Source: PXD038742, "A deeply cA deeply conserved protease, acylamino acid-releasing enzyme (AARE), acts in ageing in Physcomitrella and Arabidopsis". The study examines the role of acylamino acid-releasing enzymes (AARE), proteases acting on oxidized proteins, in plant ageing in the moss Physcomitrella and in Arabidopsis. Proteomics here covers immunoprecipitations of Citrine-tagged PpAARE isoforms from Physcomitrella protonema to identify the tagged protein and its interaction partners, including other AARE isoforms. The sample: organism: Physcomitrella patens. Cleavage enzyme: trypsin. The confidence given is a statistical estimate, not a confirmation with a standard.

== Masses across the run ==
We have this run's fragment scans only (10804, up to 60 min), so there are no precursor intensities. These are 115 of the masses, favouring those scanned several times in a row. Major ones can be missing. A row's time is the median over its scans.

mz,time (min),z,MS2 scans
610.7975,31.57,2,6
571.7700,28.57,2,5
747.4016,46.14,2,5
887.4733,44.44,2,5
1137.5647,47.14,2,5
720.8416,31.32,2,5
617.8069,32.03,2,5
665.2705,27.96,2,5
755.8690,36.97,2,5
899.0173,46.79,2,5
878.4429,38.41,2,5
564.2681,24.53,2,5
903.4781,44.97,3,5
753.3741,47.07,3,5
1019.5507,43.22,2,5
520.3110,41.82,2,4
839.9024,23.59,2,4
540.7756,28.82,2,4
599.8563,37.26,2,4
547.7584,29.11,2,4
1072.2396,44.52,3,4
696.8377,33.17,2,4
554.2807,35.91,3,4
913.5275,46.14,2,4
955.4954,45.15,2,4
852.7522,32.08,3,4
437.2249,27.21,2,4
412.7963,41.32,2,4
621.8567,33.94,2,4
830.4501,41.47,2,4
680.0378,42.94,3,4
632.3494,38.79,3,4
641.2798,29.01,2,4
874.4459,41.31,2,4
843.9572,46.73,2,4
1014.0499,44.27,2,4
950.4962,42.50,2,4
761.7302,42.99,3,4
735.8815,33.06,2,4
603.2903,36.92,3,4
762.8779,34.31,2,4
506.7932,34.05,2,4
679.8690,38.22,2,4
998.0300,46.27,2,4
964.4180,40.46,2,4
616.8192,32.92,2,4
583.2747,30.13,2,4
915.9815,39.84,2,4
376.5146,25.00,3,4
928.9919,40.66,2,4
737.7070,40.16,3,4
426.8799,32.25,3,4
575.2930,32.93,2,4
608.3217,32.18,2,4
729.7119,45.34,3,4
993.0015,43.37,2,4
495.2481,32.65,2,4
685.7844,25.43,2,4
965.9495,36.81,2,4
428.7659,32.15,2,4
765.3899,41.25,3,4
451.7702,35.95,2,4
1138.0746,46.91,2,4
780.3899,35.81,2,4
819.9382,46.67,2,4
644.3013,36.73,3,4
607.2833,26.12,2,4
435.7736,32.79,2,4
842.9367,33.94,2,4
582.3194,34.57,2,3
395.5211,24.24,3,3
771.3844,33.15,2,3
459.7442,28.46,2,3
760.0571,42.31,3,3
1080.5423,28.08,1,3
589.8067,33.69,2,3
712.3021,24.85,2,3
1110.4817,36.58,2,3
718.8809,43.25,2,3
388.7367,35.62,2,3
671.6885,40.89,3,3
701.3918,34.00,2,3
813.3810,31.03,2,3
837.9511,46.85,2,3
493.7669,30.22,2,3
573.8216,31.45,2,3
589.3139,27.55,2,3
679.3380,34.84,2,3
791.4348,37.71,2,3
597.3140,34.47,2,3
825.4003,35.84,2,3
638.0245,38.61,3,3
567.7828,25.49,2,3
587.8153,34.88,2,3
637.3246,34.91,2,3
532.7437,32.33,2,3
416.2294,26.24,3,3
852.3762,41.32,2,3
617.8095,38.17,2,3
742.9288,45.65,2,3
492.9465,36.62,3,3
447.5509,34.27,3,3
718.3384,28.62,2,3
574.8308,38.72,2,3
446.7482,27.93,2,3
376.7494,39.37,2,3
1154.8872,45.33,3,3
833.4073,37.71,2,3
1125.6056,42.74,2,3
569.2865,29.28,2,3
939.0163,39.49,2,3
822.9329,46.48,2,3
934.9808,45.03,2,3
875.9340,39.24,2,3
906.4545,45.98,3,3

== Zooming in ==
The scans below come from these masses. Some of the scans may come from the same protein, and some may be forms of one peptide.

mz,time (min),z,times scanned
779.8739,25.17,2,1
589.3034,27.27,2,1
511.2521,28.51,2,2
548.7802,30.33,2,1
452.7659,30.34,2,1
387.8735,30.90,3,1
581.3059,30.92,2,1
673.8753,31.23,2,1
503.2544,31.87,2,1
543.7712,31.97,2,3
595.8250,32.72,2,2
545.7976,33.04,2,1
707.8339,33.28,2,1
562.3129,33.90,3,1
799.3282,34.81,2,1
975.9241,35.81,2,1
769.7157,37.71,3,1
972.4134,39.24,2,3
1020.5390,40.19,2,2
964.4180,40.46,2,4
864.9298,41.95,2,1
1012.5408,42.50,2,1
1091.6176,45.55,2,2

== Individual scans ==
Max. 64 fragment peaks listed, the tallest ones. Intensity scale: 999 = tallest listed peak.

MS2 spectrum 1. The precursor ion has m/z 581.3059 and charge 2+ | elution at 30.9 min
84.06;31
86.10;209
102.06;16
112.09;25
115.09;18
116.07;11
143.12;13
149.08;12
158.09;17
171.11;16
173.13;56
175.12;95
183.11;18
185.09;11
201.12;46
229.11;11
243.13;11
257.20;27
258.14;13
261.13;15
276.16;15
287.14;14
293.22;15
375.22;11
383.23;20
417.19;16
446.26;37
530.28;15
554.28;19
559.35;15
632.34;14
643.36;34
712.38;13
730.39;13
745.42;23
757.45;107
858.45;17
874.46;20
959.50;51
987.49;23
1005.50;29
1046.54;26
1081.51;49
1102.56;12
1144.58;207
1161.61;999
Putative peptide: RMELLSQER
Est. probability: 99%
Other possibilities: -
Ion assignments:
86.10  imm(L/I)
102.06  imm(E)
112.09  imm(R-NH3)
158.09  y1-NH3
175.12  y1
287.14  y2-NH3
417.19  b3
530.28  b4
632.34  y5
643.36  b5
712.38  b6-H2O
730.39  b6
745.42  y6
858.45  b7
874.46  y7
987.49  b8
1005.50  y8
1161.61  prec
Apparently also in the isolation window: ISSDPTIAVEK (2+), giving b2 201.12, y2 276.16, y3 375.22, y4 446.26, y5 559.35, y7 757.45, y9 959.50, y10 1046.54

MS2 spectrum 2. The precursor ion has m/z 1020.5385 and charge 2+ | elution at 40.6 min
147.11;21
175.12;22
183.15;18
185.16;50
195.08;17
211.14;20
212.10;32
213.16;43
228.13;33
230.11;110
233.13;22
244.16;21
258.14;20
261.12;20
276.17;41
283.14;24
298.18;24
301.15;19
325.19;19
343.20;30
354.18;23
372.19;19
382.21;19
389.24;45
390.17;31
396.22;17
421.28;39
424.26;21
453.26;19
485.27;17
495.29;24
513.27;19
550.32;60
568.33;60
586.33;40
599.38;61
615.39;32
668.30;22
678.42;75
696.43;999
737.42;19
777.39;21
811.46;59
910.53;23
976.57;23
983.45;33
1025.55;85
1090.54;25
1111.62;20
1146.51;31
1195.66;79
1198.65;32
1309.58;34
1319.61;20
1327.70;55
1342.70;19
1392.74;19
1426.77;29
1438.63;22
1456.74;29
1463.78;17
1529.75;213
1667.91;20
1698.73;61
Putative peptide: IVAGTAANM(ox)GIDVDPPLLEK
Est. probability: 99%
Other possibilities: -
Ion assignments:
147.11  y1
183.15  internal PL-CO
185.16  a2
211.14  internal PL
212.10  internal AGT-H2O
213.16  b2
228.13  internal VAG
230.11  internal AGT
258.14  y2-H2O
301.15  internal AGTA
389.24  y3
421.28  internal PPLL
424.26  b5-H2O
495.29  b6-H2O
550.32  internal PPLLE
599.38  y5
678.42  y6-H2O
696.43  y6
811.46  y7
910.53  y8
1025.55  y9
1195.66  y11
1342.70  y12
1392.74  y13-CH4SO
1456.74  y13
1463.78  y14-CH4SO

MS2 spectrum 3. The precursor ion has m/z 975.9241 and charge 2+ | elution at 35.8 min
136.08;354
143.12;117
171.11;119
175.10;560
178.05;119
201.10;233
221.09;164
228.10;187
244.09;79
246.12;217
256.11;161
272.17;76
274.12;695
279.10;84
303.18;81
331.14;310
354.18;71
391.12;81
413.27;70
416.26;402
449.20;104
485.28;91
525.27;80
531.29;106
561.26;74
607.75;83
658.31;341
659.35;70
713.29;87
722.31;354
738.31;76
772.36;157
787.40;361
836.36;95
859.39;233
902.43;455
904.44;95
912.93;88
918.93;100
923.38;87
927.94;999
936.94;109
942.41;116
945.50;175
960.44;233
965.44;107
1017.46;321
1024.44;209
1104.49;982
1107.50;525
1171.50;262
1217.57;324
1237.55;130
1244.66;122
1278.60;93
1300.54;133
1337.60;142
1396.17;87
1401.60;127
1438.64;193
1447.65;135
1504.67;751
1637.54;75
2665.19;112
Putative peptide: YGLDTTEFTSNPSESM(ox)R
Est. probability: 90%
Other possibilities: -
Ion assignments:
136.08  imm(Y)
221.09  b2
449.20  b4
561.26  y5-CH4SO
658.31  y6-CH4SO
722.31  y6
772.36  y7-CH4SO
836.36  y7
859.39  y8-CH4SO
923.38  y8
960.44  y9-CH4SO
1024.44  y9
1107.50  y10-CH4SO
1171.50  y10
1300.54  y11
1337.60  y12-CH4SO
1401.60  y12
1438.64  y13-CH4SO

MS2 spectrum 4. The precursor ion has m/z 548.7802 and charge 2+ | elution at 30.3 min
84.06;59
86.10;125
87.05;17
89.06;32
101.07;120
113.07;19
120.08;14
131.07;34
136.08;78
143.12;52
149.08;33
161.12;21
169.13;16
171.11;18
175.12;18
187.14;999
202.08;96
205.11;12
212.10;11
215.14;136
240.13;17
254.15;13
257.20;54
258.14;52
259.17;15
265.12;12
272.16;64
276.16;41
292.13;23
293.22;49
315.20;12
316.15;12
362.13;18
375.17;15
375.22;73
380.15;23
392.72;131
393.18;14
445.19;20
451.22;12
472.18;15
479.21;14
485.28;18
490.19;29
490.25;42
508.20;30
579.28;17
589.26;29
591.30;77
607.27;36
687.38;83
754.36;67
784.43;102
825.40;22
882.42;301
Putative peptide: TLGAYTDVEK
Est. probability: 99%
Other possibilities: -
Ion assignments:
86.10  imm(L/I)
136.08  imm(Y)
143.12  internal LG-CO
171.11  internal LG
187.14  a2
215.14  b2
254.15  b3-H2O
258.14  y2-H2O
265.12  internal YT
272.16  b3
276.16  y2
292.13  internal GAY
316.15  internal TDV
362.13  internal YTD-H2O
375.22  y3
380.15  internal YTD
393.18  internal GAYT
445.19  internal TDVE
479.21  internal YTDV
490.25  y4
591.30  y5
754.36  y6
825.40  y7
882.42  y8

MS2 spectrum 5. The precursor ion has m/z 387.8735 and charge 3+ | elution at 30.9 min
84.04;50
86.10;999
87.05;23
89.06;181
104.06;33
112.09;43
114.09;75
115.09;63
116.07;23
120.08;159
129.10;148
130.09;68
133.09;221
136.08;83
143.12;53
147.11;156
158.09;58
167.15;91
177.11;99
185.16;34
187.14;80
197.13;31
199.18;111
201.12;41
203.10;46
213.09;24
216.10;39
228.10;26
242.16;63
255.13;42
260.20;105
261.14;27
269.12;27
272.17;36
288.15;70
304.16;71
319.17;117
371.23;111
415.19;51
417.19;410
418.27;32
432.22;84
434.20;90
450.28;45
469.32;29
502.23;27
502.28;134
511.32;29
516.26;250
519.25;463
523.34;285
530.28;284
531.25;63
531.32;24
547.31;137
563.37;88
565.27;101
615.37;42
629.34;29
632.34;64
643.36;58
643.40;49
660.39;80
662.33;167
The same neutral mass as scan 1, in a different charge state and at about the same time. Recurring here: that scan's b3, b4, b5 and y5.
Putative peptide: RMELLSQER
Est. probability: 99%
Other possibilities: -
Ion assignments:
84.04  imm(E-H2O)
86.10  imm(L/I)
112.09  imm(R-NH3)
158.09  y1-NH3
288.15  b2
304.16  y2
415.19  y3-NH3
417.19  b3
432.22  y3
502.23  y4-NH3
502.28  a4
519.25  y4
530.28  b4
615.37  a5
632.34  y5
643.36  b5

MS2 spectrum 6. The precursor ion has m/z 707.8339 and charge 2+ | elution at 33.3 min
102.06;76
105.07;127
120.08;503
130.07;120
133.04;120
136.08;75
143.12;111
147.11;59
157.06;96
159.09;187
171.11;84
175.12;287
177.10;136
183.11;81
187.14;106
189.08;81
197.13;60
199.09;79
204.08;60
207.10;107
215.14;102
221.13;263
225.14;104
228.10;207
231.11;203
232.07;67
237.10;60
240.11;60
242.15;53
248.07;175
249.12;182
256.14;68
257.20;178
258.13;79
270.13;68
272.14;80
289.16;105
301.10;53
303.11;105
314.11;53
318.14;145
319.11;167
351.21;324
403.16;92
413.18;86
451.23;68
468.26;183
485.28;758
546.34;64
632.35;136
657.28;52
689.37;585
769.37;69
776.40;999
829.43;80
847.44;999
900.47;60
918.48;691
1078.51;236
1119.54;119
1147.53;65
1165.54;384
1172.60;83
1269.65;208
Putative peptide: unassigned

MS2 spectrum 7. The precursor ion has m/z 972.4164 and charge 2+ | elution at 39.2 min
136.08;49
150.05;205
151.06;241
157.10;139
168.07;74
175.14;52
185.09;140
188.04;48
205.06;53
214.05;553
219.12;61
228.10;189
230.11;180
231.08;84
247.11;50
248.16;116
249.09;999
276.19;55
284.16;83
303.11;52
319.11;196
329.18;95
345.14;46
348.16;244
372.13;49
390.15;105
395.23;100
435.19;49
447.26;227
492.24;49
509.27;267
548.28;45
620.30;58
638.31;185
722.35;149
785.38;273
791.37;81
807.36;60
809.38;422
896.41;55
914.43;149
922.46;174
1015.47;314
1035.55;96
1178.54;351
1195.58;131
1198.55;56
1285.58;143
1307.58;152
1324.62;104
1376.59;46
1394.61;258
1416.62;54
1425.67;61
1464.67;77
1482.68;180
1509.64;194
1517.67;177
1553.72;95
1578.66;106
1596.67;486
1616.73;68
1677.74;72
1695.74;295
Putative peptide: TM(ox)VSDSEYTEFENFTK
Est. probability: 99%
Other possibilities: -
Ion assignments:
136.08  imm(Y)
185.09  b2-CH4SO
219.12  internal M(ox)V-CO
231.08  b2-H2O
247.11  internal M(ox)V
248.16  y2
249.09  b2
284.16  b3-CH4SO
348.16  b3
395.23  y3
435.19  b4
492.24  y4-NH3
509.27  y4
620.30  y5-H2O
638.31  y5
785.38  y6
896.41  y7-H2O
914.43  y7
1015.47  y8
1178.54  y9
1307.58  y10
1376.59  y11-H2O
1394.61  y11
1509.64  y12
1578.66  y13-H2O
1596.67  y13
1677.74  y14-H2O
1695.74  y14

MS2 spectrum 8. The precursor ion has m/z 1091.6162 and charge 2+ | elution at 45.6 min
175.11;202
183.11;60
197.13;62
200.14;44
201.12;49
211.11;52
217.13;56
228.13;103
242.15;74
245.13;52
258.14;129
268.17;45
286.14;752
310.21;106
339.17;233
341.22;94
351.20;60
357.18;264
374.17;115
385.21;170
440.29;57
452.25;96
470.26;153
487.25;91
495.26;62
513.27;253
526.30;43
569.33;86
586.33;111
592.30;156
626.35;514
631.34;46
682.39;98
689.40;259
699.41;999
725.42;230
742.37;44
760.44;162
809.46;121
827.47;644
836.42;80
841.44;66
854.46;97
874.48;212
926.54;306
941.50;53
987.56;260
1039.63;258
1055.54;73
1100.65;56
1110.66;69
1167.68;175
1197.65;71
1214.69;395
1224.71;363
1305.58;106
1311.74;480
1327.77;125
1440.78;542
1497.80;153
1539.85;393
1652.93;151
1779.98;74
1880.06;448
Putative peptide: no confident match

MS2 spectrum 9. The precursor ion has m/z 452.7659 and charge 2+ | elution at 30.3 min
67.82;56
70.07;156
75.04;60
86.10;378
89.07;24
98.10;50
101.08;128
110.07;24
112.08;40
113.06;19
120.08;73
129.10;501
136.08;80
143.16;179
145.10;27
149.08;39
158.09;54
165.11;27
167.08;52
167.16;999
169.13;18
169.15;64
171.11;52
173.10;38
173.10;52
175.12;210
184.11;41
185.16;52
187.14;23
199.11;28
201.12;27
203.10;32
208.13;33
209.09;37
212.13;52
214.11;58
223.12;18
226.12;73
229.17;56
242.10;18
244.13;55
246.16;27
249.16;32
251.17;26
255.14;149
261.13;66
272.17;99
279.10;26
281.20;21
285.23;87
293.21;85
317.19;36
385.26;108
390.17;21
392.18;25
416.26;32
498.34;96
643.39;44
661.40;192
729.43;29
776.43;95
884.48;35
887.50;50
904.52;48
Putative peptide: KDYILPR
Est. probability: 99%
Other possibilities: -
Ion assignments:
70.07  imm(P)
86.10  imm(L/I)
136.08  imm(Y)
158.09  y1-NH3
175.12  y1
226.12  b2-H2O
244.13  b2
255.14  y2-NH3
272.17  y2
385.26  y3
390.17  b3-NH3
392.18  internal DYI
498.34  y4
661.40  y5
776.43  y6
904.52  prec

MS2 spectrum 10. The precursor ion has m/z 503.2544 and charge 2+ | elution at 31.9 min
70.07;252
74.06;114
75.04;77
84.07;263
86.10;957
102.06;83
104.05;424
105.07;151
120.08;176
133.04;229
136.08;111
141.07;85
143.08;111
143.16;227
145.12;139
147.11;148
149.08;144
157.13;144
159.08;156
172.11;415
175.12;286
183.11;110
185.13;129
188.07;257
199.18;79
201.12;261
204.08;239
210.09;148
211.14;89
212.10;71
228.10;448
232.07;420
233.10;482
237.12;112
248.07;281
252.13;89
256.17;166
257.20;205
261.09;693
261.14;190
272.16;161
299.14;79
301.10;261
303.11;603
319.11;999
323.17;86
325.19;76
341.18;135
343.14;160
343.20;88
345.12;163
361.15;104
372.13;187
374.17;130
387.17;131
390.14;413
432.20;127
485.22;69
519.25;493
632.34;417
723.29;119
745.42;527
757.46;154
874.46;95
Relative to scan 1, the neutral mass is about 156.10 Da lighter. The peaks in common include that scan's y1, y5, y6 and y7. Shifted by that mass: that scan's b3 to 261.09 (b2 here), b4 to 374.17 (b3 here).
Putative peptide: MELLSQER
Est. probability: 99%
Other possibilities: -
Ion assignments:
86.10  imm(L/I)
102.06  imm(E)
104.05  imm(M)
175.12  y1
233.10  a2
261.09  b2
374.17  b3
519.25  y4
632.34  y5
745.42  y6
874.46  y7

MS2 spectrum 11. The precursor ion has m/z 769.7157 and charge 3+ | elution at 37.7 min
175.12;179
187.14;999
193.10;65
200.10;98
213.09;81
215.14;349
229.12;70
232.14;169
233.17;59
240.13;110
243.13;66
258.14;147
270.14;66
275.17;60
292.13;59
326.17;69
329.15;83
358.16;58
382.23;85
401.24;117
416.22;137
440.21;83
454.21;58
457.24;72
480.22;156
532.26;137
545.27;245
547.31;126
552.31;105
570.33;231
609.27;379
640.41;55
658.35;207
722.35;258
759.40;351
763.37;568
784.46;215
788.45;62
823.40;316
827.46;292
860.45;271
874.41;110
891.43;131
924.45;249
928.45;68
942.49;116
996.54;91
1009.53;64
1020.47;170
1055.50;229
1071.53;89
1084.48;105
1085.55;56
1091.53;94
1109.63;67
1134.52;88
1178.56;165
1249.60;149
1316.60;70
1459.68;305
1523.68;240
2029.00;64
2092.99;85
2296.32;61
Putative peptide: TIAQEKLPDLNC(cam)TTIESAM(ox)R
Est. probability: 99%
Other possibilities: -
Ion assignments:
175.12  y1
187.14  a2
215.14  b2
326.17  internal LPD
329.15  internal AQE
416.22  y4-CH4SO
440.21  internal PDLN
454.21  y8-NH3^2+
457.24  internal AQEK
480.22  y4
545.27  y5-CH4SO
609.27  y5
658.35  y6-CH4SO
722.35  y6
759.40  y7-CH4SO
784.46  b7
823.40  y7
860.45  y8-CH4SO
924.45  y8
996.54  b9
1020.47  y9-CH4SO
1084.48  y9
1109.63  b10
1134.52  y10-CH4SO
1459.68  y13-CH4SO
1523.68  y13
2029.00  y18-CH4SO
2092.99  y18

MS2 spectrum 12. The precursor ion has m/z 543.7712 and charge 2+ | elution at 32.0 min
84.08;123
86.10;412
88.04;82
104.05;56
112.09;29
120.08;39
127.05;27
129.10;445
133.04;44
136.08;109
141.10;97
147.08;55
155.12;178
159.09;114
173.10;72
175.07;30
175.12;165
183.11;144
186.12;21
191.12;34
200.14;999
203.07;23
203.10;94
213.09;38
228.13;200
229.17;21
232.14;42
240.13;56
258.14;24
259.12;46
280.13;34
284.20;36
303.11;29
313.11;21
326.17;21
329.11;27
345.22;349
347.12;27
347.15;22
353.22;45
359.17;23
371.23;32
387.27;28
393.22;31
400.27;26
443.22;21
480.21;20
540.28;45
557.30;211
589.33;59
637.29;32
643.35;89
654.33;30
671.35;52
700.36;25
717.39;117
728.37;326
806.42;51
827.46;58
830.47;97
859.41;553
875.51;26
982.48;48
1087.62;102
Putative peptide: NIMGNPDLGR
Est. probability: 99%
Other possibilities: -
Ion assignments:
86.10  imm(L/I)
88.04  imm(D)
104.05  imm(M)
112.09  imm(R-NH3)
175.12  y1
200.14  a2
213.09  internal PD
228.13  b2
232.14  y2
303.11  internal MGN
326.17  internal PDL
345.22  y3
359.17  b3
443.22  y4-NH3
540.28  y5-NH3
557.30  y5
671.35  y6
728.37  y7
859.41  y8

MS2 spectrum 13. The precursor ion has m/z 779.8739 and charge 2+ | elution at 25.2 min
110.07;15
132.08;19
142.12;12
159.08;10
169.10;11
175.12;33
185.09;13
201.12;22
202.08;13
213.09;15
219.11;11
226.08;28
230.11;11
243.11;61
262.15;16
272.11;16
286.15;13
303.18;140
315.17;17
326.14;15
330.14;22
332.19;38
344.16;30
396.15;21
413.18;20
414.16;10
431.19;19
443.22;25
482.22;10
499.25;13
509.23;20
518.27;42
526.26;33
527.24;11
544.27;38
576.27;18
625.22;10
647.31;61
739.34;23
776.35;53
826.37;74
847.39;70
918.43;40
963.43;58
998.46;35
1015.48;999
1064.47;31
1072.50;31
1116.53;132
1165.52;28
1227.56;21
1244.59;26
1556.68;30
Putative peptide: LSNQTPAAEEQQSR
Est. probability: 99%
Other possibilities: -
Ion assignments:
169.10  internal PA
175.12  y1
201.12  b2
202.08  internal SN
230.11  internal QT
243.11  internal NQ
262.15  y2
315.17  b3
326.14  internal NQT-H2O
330.14  internal SNQ
344.16  internal NQT
431.19  internal SNQT
443.22  b4
518.27  y4
526.26  b5-H2O
527.24  b5-NH3
544.27  b5
647.31  y5
776.35  y6
847.39  y7
918.43  y8
998.46  y9-NH3
1015.48  y9
1116.53  y10
1227.56  y11-NH3
1244.59  y11
Apparently also in the isolation window: GTMTTTHSYTGDQR (2+), giving b2 159.08, y2 303.18, y5 576.27, y6 739.34, y7 826.37, y8 963.43, y9 1064.47, y10 1165.52

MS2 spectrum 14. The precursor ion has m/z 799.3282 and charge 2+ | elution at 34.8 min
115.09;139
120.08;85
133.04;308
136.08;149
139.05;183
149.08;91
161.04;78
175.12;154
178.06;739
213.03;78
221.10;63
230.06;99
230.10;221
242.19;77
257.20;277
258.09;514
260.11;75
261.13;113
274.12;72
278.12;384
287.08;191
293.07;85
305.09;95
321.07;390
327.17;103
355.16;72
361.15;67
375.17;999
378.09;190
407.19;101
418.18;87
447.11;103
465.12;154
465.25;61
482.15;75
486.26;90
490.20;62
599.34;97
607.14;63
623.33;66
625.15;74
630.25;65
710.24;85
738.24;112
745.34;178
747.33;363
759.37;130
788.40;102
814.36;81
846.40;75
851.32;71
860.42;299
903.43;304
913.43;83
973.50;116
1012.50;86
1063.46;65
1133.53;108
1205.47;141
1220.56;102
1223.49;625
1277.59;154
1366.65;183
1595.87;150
Putative peptide: C(cam)C(cam)GSC(cam)ILKEDPC(cam)V
Est. probability: 99%
Other possibilities: -
Ion assignments:
133.04  a1
230.10  internal PC(cam)-CO
242.19  internal LK
258.09  internal PC(cam)
260.11  y2-H2O
274.12  internal C(cam)I
278.12  y2
287.08  internal C(cam)GS-H2O
293.07  a2
305.09  internal C(cam)GS
321.07  b2
361.15  internal SC(cam)I
375.17  y3
378.09  b3
418.18  internal GSC(cam)I
447.11  b4-H2O
465.12  b4
486.26  internal LKED
490.20  y4
607.14  b5-H2O
625.15  b5
710.24  a6
738.24  b6
747.33  y6
851.32  b7
860.42  y7
973.50  y8
1133.53  y9
1205.47  b10-H2O
1220.56  y10
1223.49  b10
1277.59  y11

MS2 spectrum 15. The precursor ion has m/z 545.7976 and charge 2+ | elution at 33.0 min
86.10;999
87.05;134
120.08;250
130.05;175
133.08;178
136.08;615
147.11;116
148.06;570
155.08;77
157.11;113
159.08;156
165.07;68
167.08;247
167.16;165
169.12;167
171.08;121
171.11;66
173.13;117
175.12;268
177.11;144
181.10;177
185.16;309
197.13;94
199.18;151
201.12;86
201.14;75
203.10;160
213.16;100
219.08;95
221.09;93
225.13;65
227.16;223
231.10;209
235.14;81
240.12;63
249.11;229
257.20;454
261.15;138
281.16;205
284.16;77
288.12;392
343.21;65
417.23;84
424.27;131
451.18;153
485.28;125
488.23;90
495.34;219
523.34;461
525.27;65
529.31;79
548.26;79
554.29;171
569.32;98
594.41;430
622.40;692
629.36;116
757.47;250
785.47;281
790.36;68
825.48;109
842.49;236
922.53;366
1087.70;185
Putative peptide: RGPLVVYGTE
Est. probability: 99%
Other possibilities: -
Ion assignments:
86.10  imm(L/I)
130.05  y1-H2O
136.08  imm(Y)
148.06  y1
159.08  internal GT
185.16  internal LV-CO
213.16  internal LV
221.09  internal YG
231.10  y2-H2O
249.11  y2
288.12  y3-H2O
424.27  b4
451.18  y4-H2O
495.34  a5
523.34  b5
594.41  a6
622.40  b6
629.36  internal PLVVYG
757.47  a7
785.47  b7
842.49  b8

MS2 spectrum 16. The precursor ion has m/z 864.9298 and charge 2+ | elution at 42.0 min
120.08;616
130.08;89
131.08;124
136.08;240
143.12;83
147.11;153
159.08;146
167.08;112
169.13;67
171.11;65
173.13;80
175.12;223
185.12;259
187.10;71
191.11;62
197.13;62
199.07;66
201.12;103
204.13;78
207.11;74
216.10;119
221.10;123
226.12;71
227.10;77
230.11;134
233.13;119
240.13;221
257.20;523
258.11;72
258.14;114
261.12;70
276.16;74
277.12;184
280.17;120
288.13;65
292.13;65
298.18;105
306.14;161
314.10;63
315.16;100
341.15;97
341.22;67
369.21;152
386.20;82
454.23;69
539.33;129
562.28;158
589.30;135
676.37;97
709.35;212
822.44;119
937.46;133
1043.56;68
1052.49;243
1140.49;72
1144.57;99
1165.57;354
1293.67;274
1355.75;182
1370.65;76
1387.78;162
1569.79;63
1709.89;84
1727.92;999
Putative peptide: SAFEKLDDIFGTQEK selected as M+1
Est. probability: 99%
Other possibilities: -
Ion assignments:
120.08  imm(F)
130.08  y1-NH3
131.08  a2
147.11  y1
258.14  y2-H2O
276.16  y2
288.13  b3-H2O
306.14  b3
386.20  y3-H2O
562.28  y5
676.37  b6
709.35  y6
822.44  y7
937.46  y8
1052.49  y9
1165.57  y10
1293.67  y11
1569.79  y13

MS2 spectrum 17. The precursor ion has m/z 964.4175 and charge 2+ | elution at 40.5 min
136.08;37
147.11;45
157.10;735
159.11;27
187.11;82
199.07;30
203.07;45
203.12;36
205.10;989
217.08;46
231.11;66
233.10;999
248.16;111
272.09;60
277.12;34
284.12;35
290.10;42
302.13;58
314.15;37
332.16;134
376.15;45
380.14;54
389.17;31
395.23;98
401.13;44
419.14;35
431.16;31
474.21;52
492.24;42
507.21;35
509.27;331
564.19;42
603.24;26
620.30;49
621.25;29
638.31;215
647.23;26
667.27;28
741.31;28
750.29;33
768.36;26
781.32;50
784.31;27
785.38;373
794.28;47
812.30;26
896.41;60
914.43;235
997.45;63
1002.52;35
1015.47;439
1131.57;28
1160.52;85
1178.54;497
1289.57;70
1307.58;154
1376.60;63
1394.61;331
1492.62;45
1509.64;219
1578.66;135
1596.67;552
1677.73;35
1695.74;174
Relative to scan 7, the neutral mass is about 16.00 Da lighter. Shared peaks include scan 7's y7, y8, y9, y10, y11, y12, y13 and y14. Shifted by that mass: scan 7's b2 to 233.10, b3 to 332.16.
Putative peptide: TMVSDSEYTEFENFTK
Est. probability: 99%
Other possibilities: -
Ion assignments:
136.08  imm(Y)
147.11  y1
159.11  internal VS-CO
187.11  internal VS
199.07  internal SE-H2O
203.07  internal SD
205.10  a2
217.08  internal SE
233.10  b2
248.16  y2
272.09  internal SDS-H2O
277.12  internal EF
284.12  internal VSD-H2O
290.10  internal SDS
302.13  internal VSD
314.15  b3-H2O
332.16  b3
380.14  internal SEY
389.17  internal VSDS
395.23  y3
419.14  internal SDSE
492.24  y4-NH3
507.21  internal TEFE
509.27  y4
603.24  b6-H2O
620.30  y5-H2O
621.25  b6
638.31  y5
750.29  b7
768.36  y6-NH3
785.38  y6
896.41  y7-H2O
914.43  y7
997.45  y8-H2O
1015.47  y8
1160.52  y9-H2O
1178.54  y9
1289.57  y10-H2O
1307.58  y10
1376.60  y11-H2O
1394.61  y11
1492.62  y12-NH3
1509.64  y12
1578.66  y13-H2O
1596.67  y13
1677.73  y14-H2O
1695.74  y14

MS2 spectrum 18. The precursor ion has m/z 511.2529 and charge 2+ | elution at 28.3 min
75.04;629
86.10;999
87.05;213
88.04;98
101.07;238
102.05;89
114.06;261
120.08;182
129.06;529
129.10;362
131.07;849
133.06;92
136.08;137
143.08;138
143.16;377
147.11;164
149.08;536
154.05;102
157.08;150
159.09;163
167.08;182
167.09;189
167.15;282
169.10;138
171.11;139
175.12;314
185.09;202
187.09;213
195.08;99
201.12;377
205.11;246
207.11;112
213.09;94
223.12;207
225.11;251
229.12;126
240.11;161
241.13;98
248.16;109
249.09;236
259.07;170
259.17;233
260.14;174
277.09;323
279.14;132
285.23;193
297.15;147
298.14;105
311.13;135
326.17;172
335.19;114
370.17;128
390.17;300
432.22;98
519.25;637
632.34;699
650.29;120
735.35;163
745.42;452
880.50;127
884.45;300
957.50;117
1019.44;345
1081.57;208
Compared with scan 10, this peptide measures about 16.00 Da heavier. Shared peaks include scan 10's y1, y4, y5 and y6. Shifted by that mass: that scan's b2 to 277.09, b3 to 390.17.
Putative peptide: M(ox)ELLSQER
Est. probability: 99%
Other possibilities: -
Ion assignments:
86.10  imm(L/I)
102.05  imm(E)
175.12  y1
213.09  b2-CH4SO
249.09  a2
259.07  b2-H2O
277.09  b2
326.17  b3-CH4SO
390.17  b3
432.22  y3
519.25  y4
632.34  y5
745.42  y6

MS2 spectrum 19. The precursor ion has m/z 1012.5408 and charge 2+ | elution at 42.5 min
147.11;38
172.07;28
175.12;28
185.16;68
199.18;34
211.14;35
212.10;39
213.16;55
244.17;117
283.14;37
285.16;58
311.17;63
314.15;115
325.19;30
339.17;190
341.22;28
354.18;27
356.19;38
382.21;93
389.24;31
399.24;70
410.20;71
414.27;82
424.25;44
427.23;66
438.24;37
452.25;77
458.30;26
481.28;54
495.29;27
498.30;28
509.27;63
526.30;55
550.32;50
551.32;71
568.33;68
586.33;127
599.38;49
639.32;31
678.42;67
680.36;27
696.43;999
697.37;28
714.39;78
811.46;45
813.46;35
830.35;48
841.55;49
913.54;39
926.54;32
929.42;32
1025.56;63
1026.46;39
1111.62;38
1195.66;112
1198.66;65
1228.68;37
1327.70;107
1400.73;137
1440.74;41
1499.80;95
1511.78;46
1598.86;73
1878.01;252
Relative to scan 2, this peptide measures about 16.00 Da lighter. The peaks in common include that scan's b2, y1, y3, y5, y6, y7, y9 and y11. Shifted by that mass: scan 2's y13 to 1440.74.
Putative peptide: IVAGTAANMGIDVDPPLLEK
Est. probability: 99%
Other possibilities: -
Ion assignments:
147.11  y1
185.16  a2
213.16  b2
341.22  b4
389.24  y3
424.25  b5-H2O
495.29  b6-H2O
550.32  internal PPLLE
599.38  y5
678.42  y6-H2O
696.43  y6
811.46  y7
1025.56  y9
1195.66  y11
1440.74  y13
1511.78  y14

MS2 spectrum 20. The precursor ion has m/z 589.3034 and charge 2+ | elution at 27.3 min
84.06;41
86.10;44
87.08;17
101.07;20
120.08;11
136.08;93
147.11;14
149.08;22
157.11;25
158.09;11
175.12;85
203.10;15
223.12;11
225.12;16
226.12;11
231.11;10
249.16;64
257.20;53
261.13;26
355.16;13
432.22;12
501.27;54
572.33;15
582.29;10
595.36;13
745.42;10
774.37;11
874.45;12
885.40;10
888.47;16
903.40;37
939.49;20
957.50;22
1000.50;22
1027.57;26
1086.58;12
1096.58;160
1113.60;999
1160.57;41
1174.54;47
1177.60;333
Compared with scan 1, the neutral mass is about 16.00 Da heavier. The peaks in common include that scan's y1 and y6. Moved by the same mass: that scan's b7 to 874.45.
Putative peptide: RM(ox)ELLSQER
Est. probability: 90%
Other possibilities: -
Ion assignments:
86.10  imm(L/I)
101.07  imm(Q)
157.11  y1-H2O
158.09  y1-NH3
175.12  y1
432.22  y3
595.36  b5-CH4SO
745.42  y6
874.45  b7
939.49  b8-CH4SO
957.50  y8-CH4SO
1177.60  prec

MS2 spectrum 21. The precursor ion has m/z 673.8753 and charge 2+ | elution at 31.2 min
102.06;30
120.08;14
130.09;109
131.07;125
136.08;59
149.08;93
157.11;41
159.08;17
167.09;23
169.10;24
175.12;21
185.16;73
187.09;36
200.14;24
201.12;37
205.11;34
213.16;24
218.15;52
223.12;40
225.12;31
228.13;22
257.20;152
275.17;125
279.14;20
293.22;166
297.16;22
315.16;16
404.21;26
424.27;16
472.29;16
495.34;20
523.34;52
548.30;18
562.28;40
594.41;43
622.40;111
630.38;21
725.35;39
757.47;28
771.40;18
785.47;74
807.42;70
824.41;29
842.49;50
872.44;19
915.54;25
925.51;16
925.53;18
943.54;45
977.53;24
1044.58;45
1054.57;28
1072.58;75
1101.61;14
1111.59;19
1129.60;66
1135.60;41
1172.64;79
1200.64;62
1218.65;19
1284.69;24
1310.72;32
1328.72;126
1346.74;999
Compared with scan 15, the neutral mass is about 256.16 Da heavier. The peaks in common include that scan's b4, b5, b6, b7 and b8. Moved by the same mass: scan 15's y1 to 404.21 (y4 here).
Putative peptide: RGPLVVYGTEGAK
Est. probability: 99%
Other possibilities: -
Ion assignments:
102.06  imm(E)
130.09  y1-NH3
136.08  imm(Y)
200.14  y2-H2O
201.12  y2-NH3
218.15  y2
275.17  y3
404.21  y4
424.27  b4
495.34  a5
523.34  b5
562.28  y6
594.41  a6
622.40  b6
725.35  y7
757.47  a7
785.47  b7
824.41  y8
842.49  b8
915.54  a9
925.53  b9-H2O
943.54  b9
1044.58  a10
1054.57  b10-H2O
1072.58  b10
1101.61  a11
1111.59  b11-H2O
1129.60  b11
1172.64  a12
1200.64  b12
1346.74  prec

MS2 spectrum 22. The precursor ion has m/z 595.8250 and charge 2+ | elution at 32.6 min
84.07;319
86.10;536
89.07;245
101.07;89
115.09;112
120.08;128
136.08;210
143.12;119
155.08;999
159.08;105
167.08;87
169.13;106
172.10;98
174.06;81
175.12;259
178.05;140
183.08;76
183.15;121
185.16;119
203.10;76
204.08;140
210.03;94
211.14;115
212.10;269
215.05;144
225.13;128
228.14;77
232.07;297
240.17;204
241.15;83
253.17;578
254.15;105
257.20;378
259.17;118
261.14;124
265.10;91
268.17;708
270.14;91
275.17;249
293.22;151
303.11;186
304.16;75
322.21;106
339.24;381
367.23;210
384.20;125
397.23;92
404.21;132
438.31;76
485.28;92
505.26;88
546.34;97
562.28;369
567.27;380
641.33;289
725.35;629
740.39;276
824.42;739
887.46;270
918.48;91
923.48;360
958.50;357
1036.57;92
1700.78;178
Against scan 21, this peptide measures about 156.10 Da lighter. Shared peaks include that scan's y3, y4, y6, y7 and y8. Moved by the same mass: that scan's b4 to 268.17 (b3 here), b5 to 367.23 (b4 here).
Putative peptide: GPLVVYGTEGAK
Est. probability: 99%
Other possibilities: -
Ion assignments:
86.10  imm(L/I)
136.08  imm(Y)
155.08  b2
240.17  a3
268.17  b3
275.17  y3
339.24  a4
367.23  b4
404.21  y4
505.26  y5
562.28  y6
725.35  y7
824.42  y8
923.48  y9
1036.57  y10

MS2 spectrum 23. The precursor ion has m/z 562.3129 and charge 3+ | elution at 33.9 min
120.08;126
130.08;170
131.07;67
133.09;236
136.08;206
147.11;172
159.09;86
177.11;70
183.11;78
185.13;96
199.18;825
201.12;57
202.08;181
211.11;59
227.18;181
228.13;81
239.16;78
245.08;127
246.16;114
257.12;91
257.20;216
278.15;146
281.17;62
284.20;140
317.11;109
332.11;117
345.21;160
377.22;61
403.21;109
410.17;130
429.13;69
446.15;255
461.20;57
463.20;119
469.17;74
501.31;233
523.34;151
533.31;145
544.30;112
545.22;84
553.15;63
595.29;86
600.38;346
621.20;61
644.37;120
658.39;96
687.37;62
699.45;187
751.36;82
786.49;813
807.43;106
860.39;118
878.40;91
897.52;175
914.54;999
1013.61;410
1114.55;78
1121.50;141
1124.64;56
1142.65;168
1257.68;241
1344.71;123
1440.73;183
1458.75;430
Putative peptide: IINSDEVQSVVRPTK
Est. probability: 99%
Other possibilities: -
Ion assignments:
147.11  y1
199.18  a2
202.08  internal NS
227.18  b2
228.13  internal IN
245.08  internal DE
317.11  internal NSD
332.11  internal SDE
345.21  y3
446.15  internal NSDE
501.31  y4
600.38  y5
699.45  y6
786.49  y7
897.52  y8-NH3
914.54  y8
1013.61  y9
1124.64  y10-H2O
1142.65  y10
1257.68  y11
1344.71  y12
1440.73  y13-H2O
1458.75  y13

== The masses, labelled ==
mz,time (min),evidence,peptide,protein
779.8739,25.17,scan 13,LSNQTPAAEEQQSR,Uncharacterized protein (A0A7I4B6Z3)
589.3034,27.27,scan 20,RM(ox)ELLSQER,Large ribosomal subunit protein uL4 C-terminal domain-containing protein (A9RI50)
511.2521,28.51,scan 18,M(ox)ELLSQER,Large ribosomal subunit protein uL4 C-terminal domain-containing protein (A9RI50)
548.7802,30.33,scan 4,TLGAYTDVEK,Large ribosomal subunit protein uL4 C-terminal domain-containing protein (A9RI50)
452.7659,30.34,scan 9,KDYILPR,Large ribosomal subunit protein uL4 C-terminal domain-containing protein (A9RI50)
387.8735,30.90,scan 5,RMELLSQER,Large ribosomal subunit protein uL4 C-terminal domain-containing protein (A9RI50)
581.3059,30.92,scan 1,RMELLSQER,Large ribosomal subunit protein uL4 C-terminal domain-containing protein (A9RI50)
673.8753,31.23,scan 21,RGPLVVYGTEGAK,Large ribosomal subunit protein uL4 C-terminal domain-containing protein (A9RI50)
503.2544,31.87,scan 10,MELLSQER,Large ribosomal subunit protein uL4 C-terminal domain-containing protein (A9RI50)
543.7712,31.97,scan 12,NIMGNPDLGR,Large ribosomal subunit protein uL4 C-terminal domain-containing protein (A9RI50)
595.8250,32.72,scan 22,GPLVVYGTEGAK,Large ribosomal subunit protein uL4 C-terminal domain-containing protein (A9RI50)
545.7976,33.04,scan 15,RGPLVVYGTE,Large ribosomal subunit protein uL4 C-terminal domain-containing protein (A9RI50)
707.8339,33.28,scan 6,no label,-
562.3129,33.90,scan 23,IINSDEVQSVVRPTK,Large ribosomal subunit protein uL4 C-terminal domain-containing protein (A9RI50)
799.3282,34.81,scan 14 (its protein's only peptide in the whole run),C(cam)C(cam)GSC(cam)ILKEDPC(cam)V,Uncharacterized protein (A0A2K1KIU1) (rests on one peptide)
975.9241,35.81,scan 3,YGLDTTEFTSNPSESM(ox)R,Uncharacterized protein (A0A7I4B6Z3)
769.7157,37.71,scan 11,TIAQEKLPDLNC(cam)TTIESAM(ox)R,Large ribosomal subunit protein uL11c (A0A2K1JRF3)
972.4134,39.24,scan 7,TM(ox)VSDSEYTEFENFTK,Large ribosomal subunit protein uL4 C-terminal domain-containing protein (A9RI50)
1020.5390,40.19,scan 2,IVAGTAANM(ox)GIDVDPPLLEK,Large ribosomal subunit protein uL11c (A0A2K1JRF3)
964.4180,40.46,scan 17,TMVSDSEYTEFENFTK,Large ribosomal subunit protein uL4 C-terminal domain-containing protein (A9RI50)
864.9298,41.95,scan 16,SAFEKLDDIFGTQEK selected as M+1,Large ribosomal subunit protein uL4 C-terminal domain-containing protein (A9RI50)
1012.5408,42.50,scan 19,IVAGTAANMGIDVDPPLLEK,Large ribosomal subunit protein uL11c (A0A2K1JRF3)
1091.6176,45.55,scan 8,no label,-

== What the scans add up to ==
- Scans 1, 4, 5, 7, 9, 10, 12, 15, 16, 17, 18, 20, 21, 22 and 23: 11 peptides of Large ribosomal subunit protein uL4 C-terminal domain-containing protein (LOC112275957, A9RI50, Physcomitrium patens). These scans cover residues 175-184, 207-219, 258-272, 278-309, 340-348 and 382-397 of its 403 residues.
- Scans 2, 11 and 19: 2 peptides of Large ribosomal subunit protein uL11c (LOC112289782, A0A2K1JRF3, Physcomitrium patens). These scans cover residues 176-215 of its 221 residues.
- Scans 3 and 13: 2 peptides of Uncharacterized protein (A0A7I4B6Z3, Physcomitrium patens). These scans cover residues 244-274 of its 278 residues.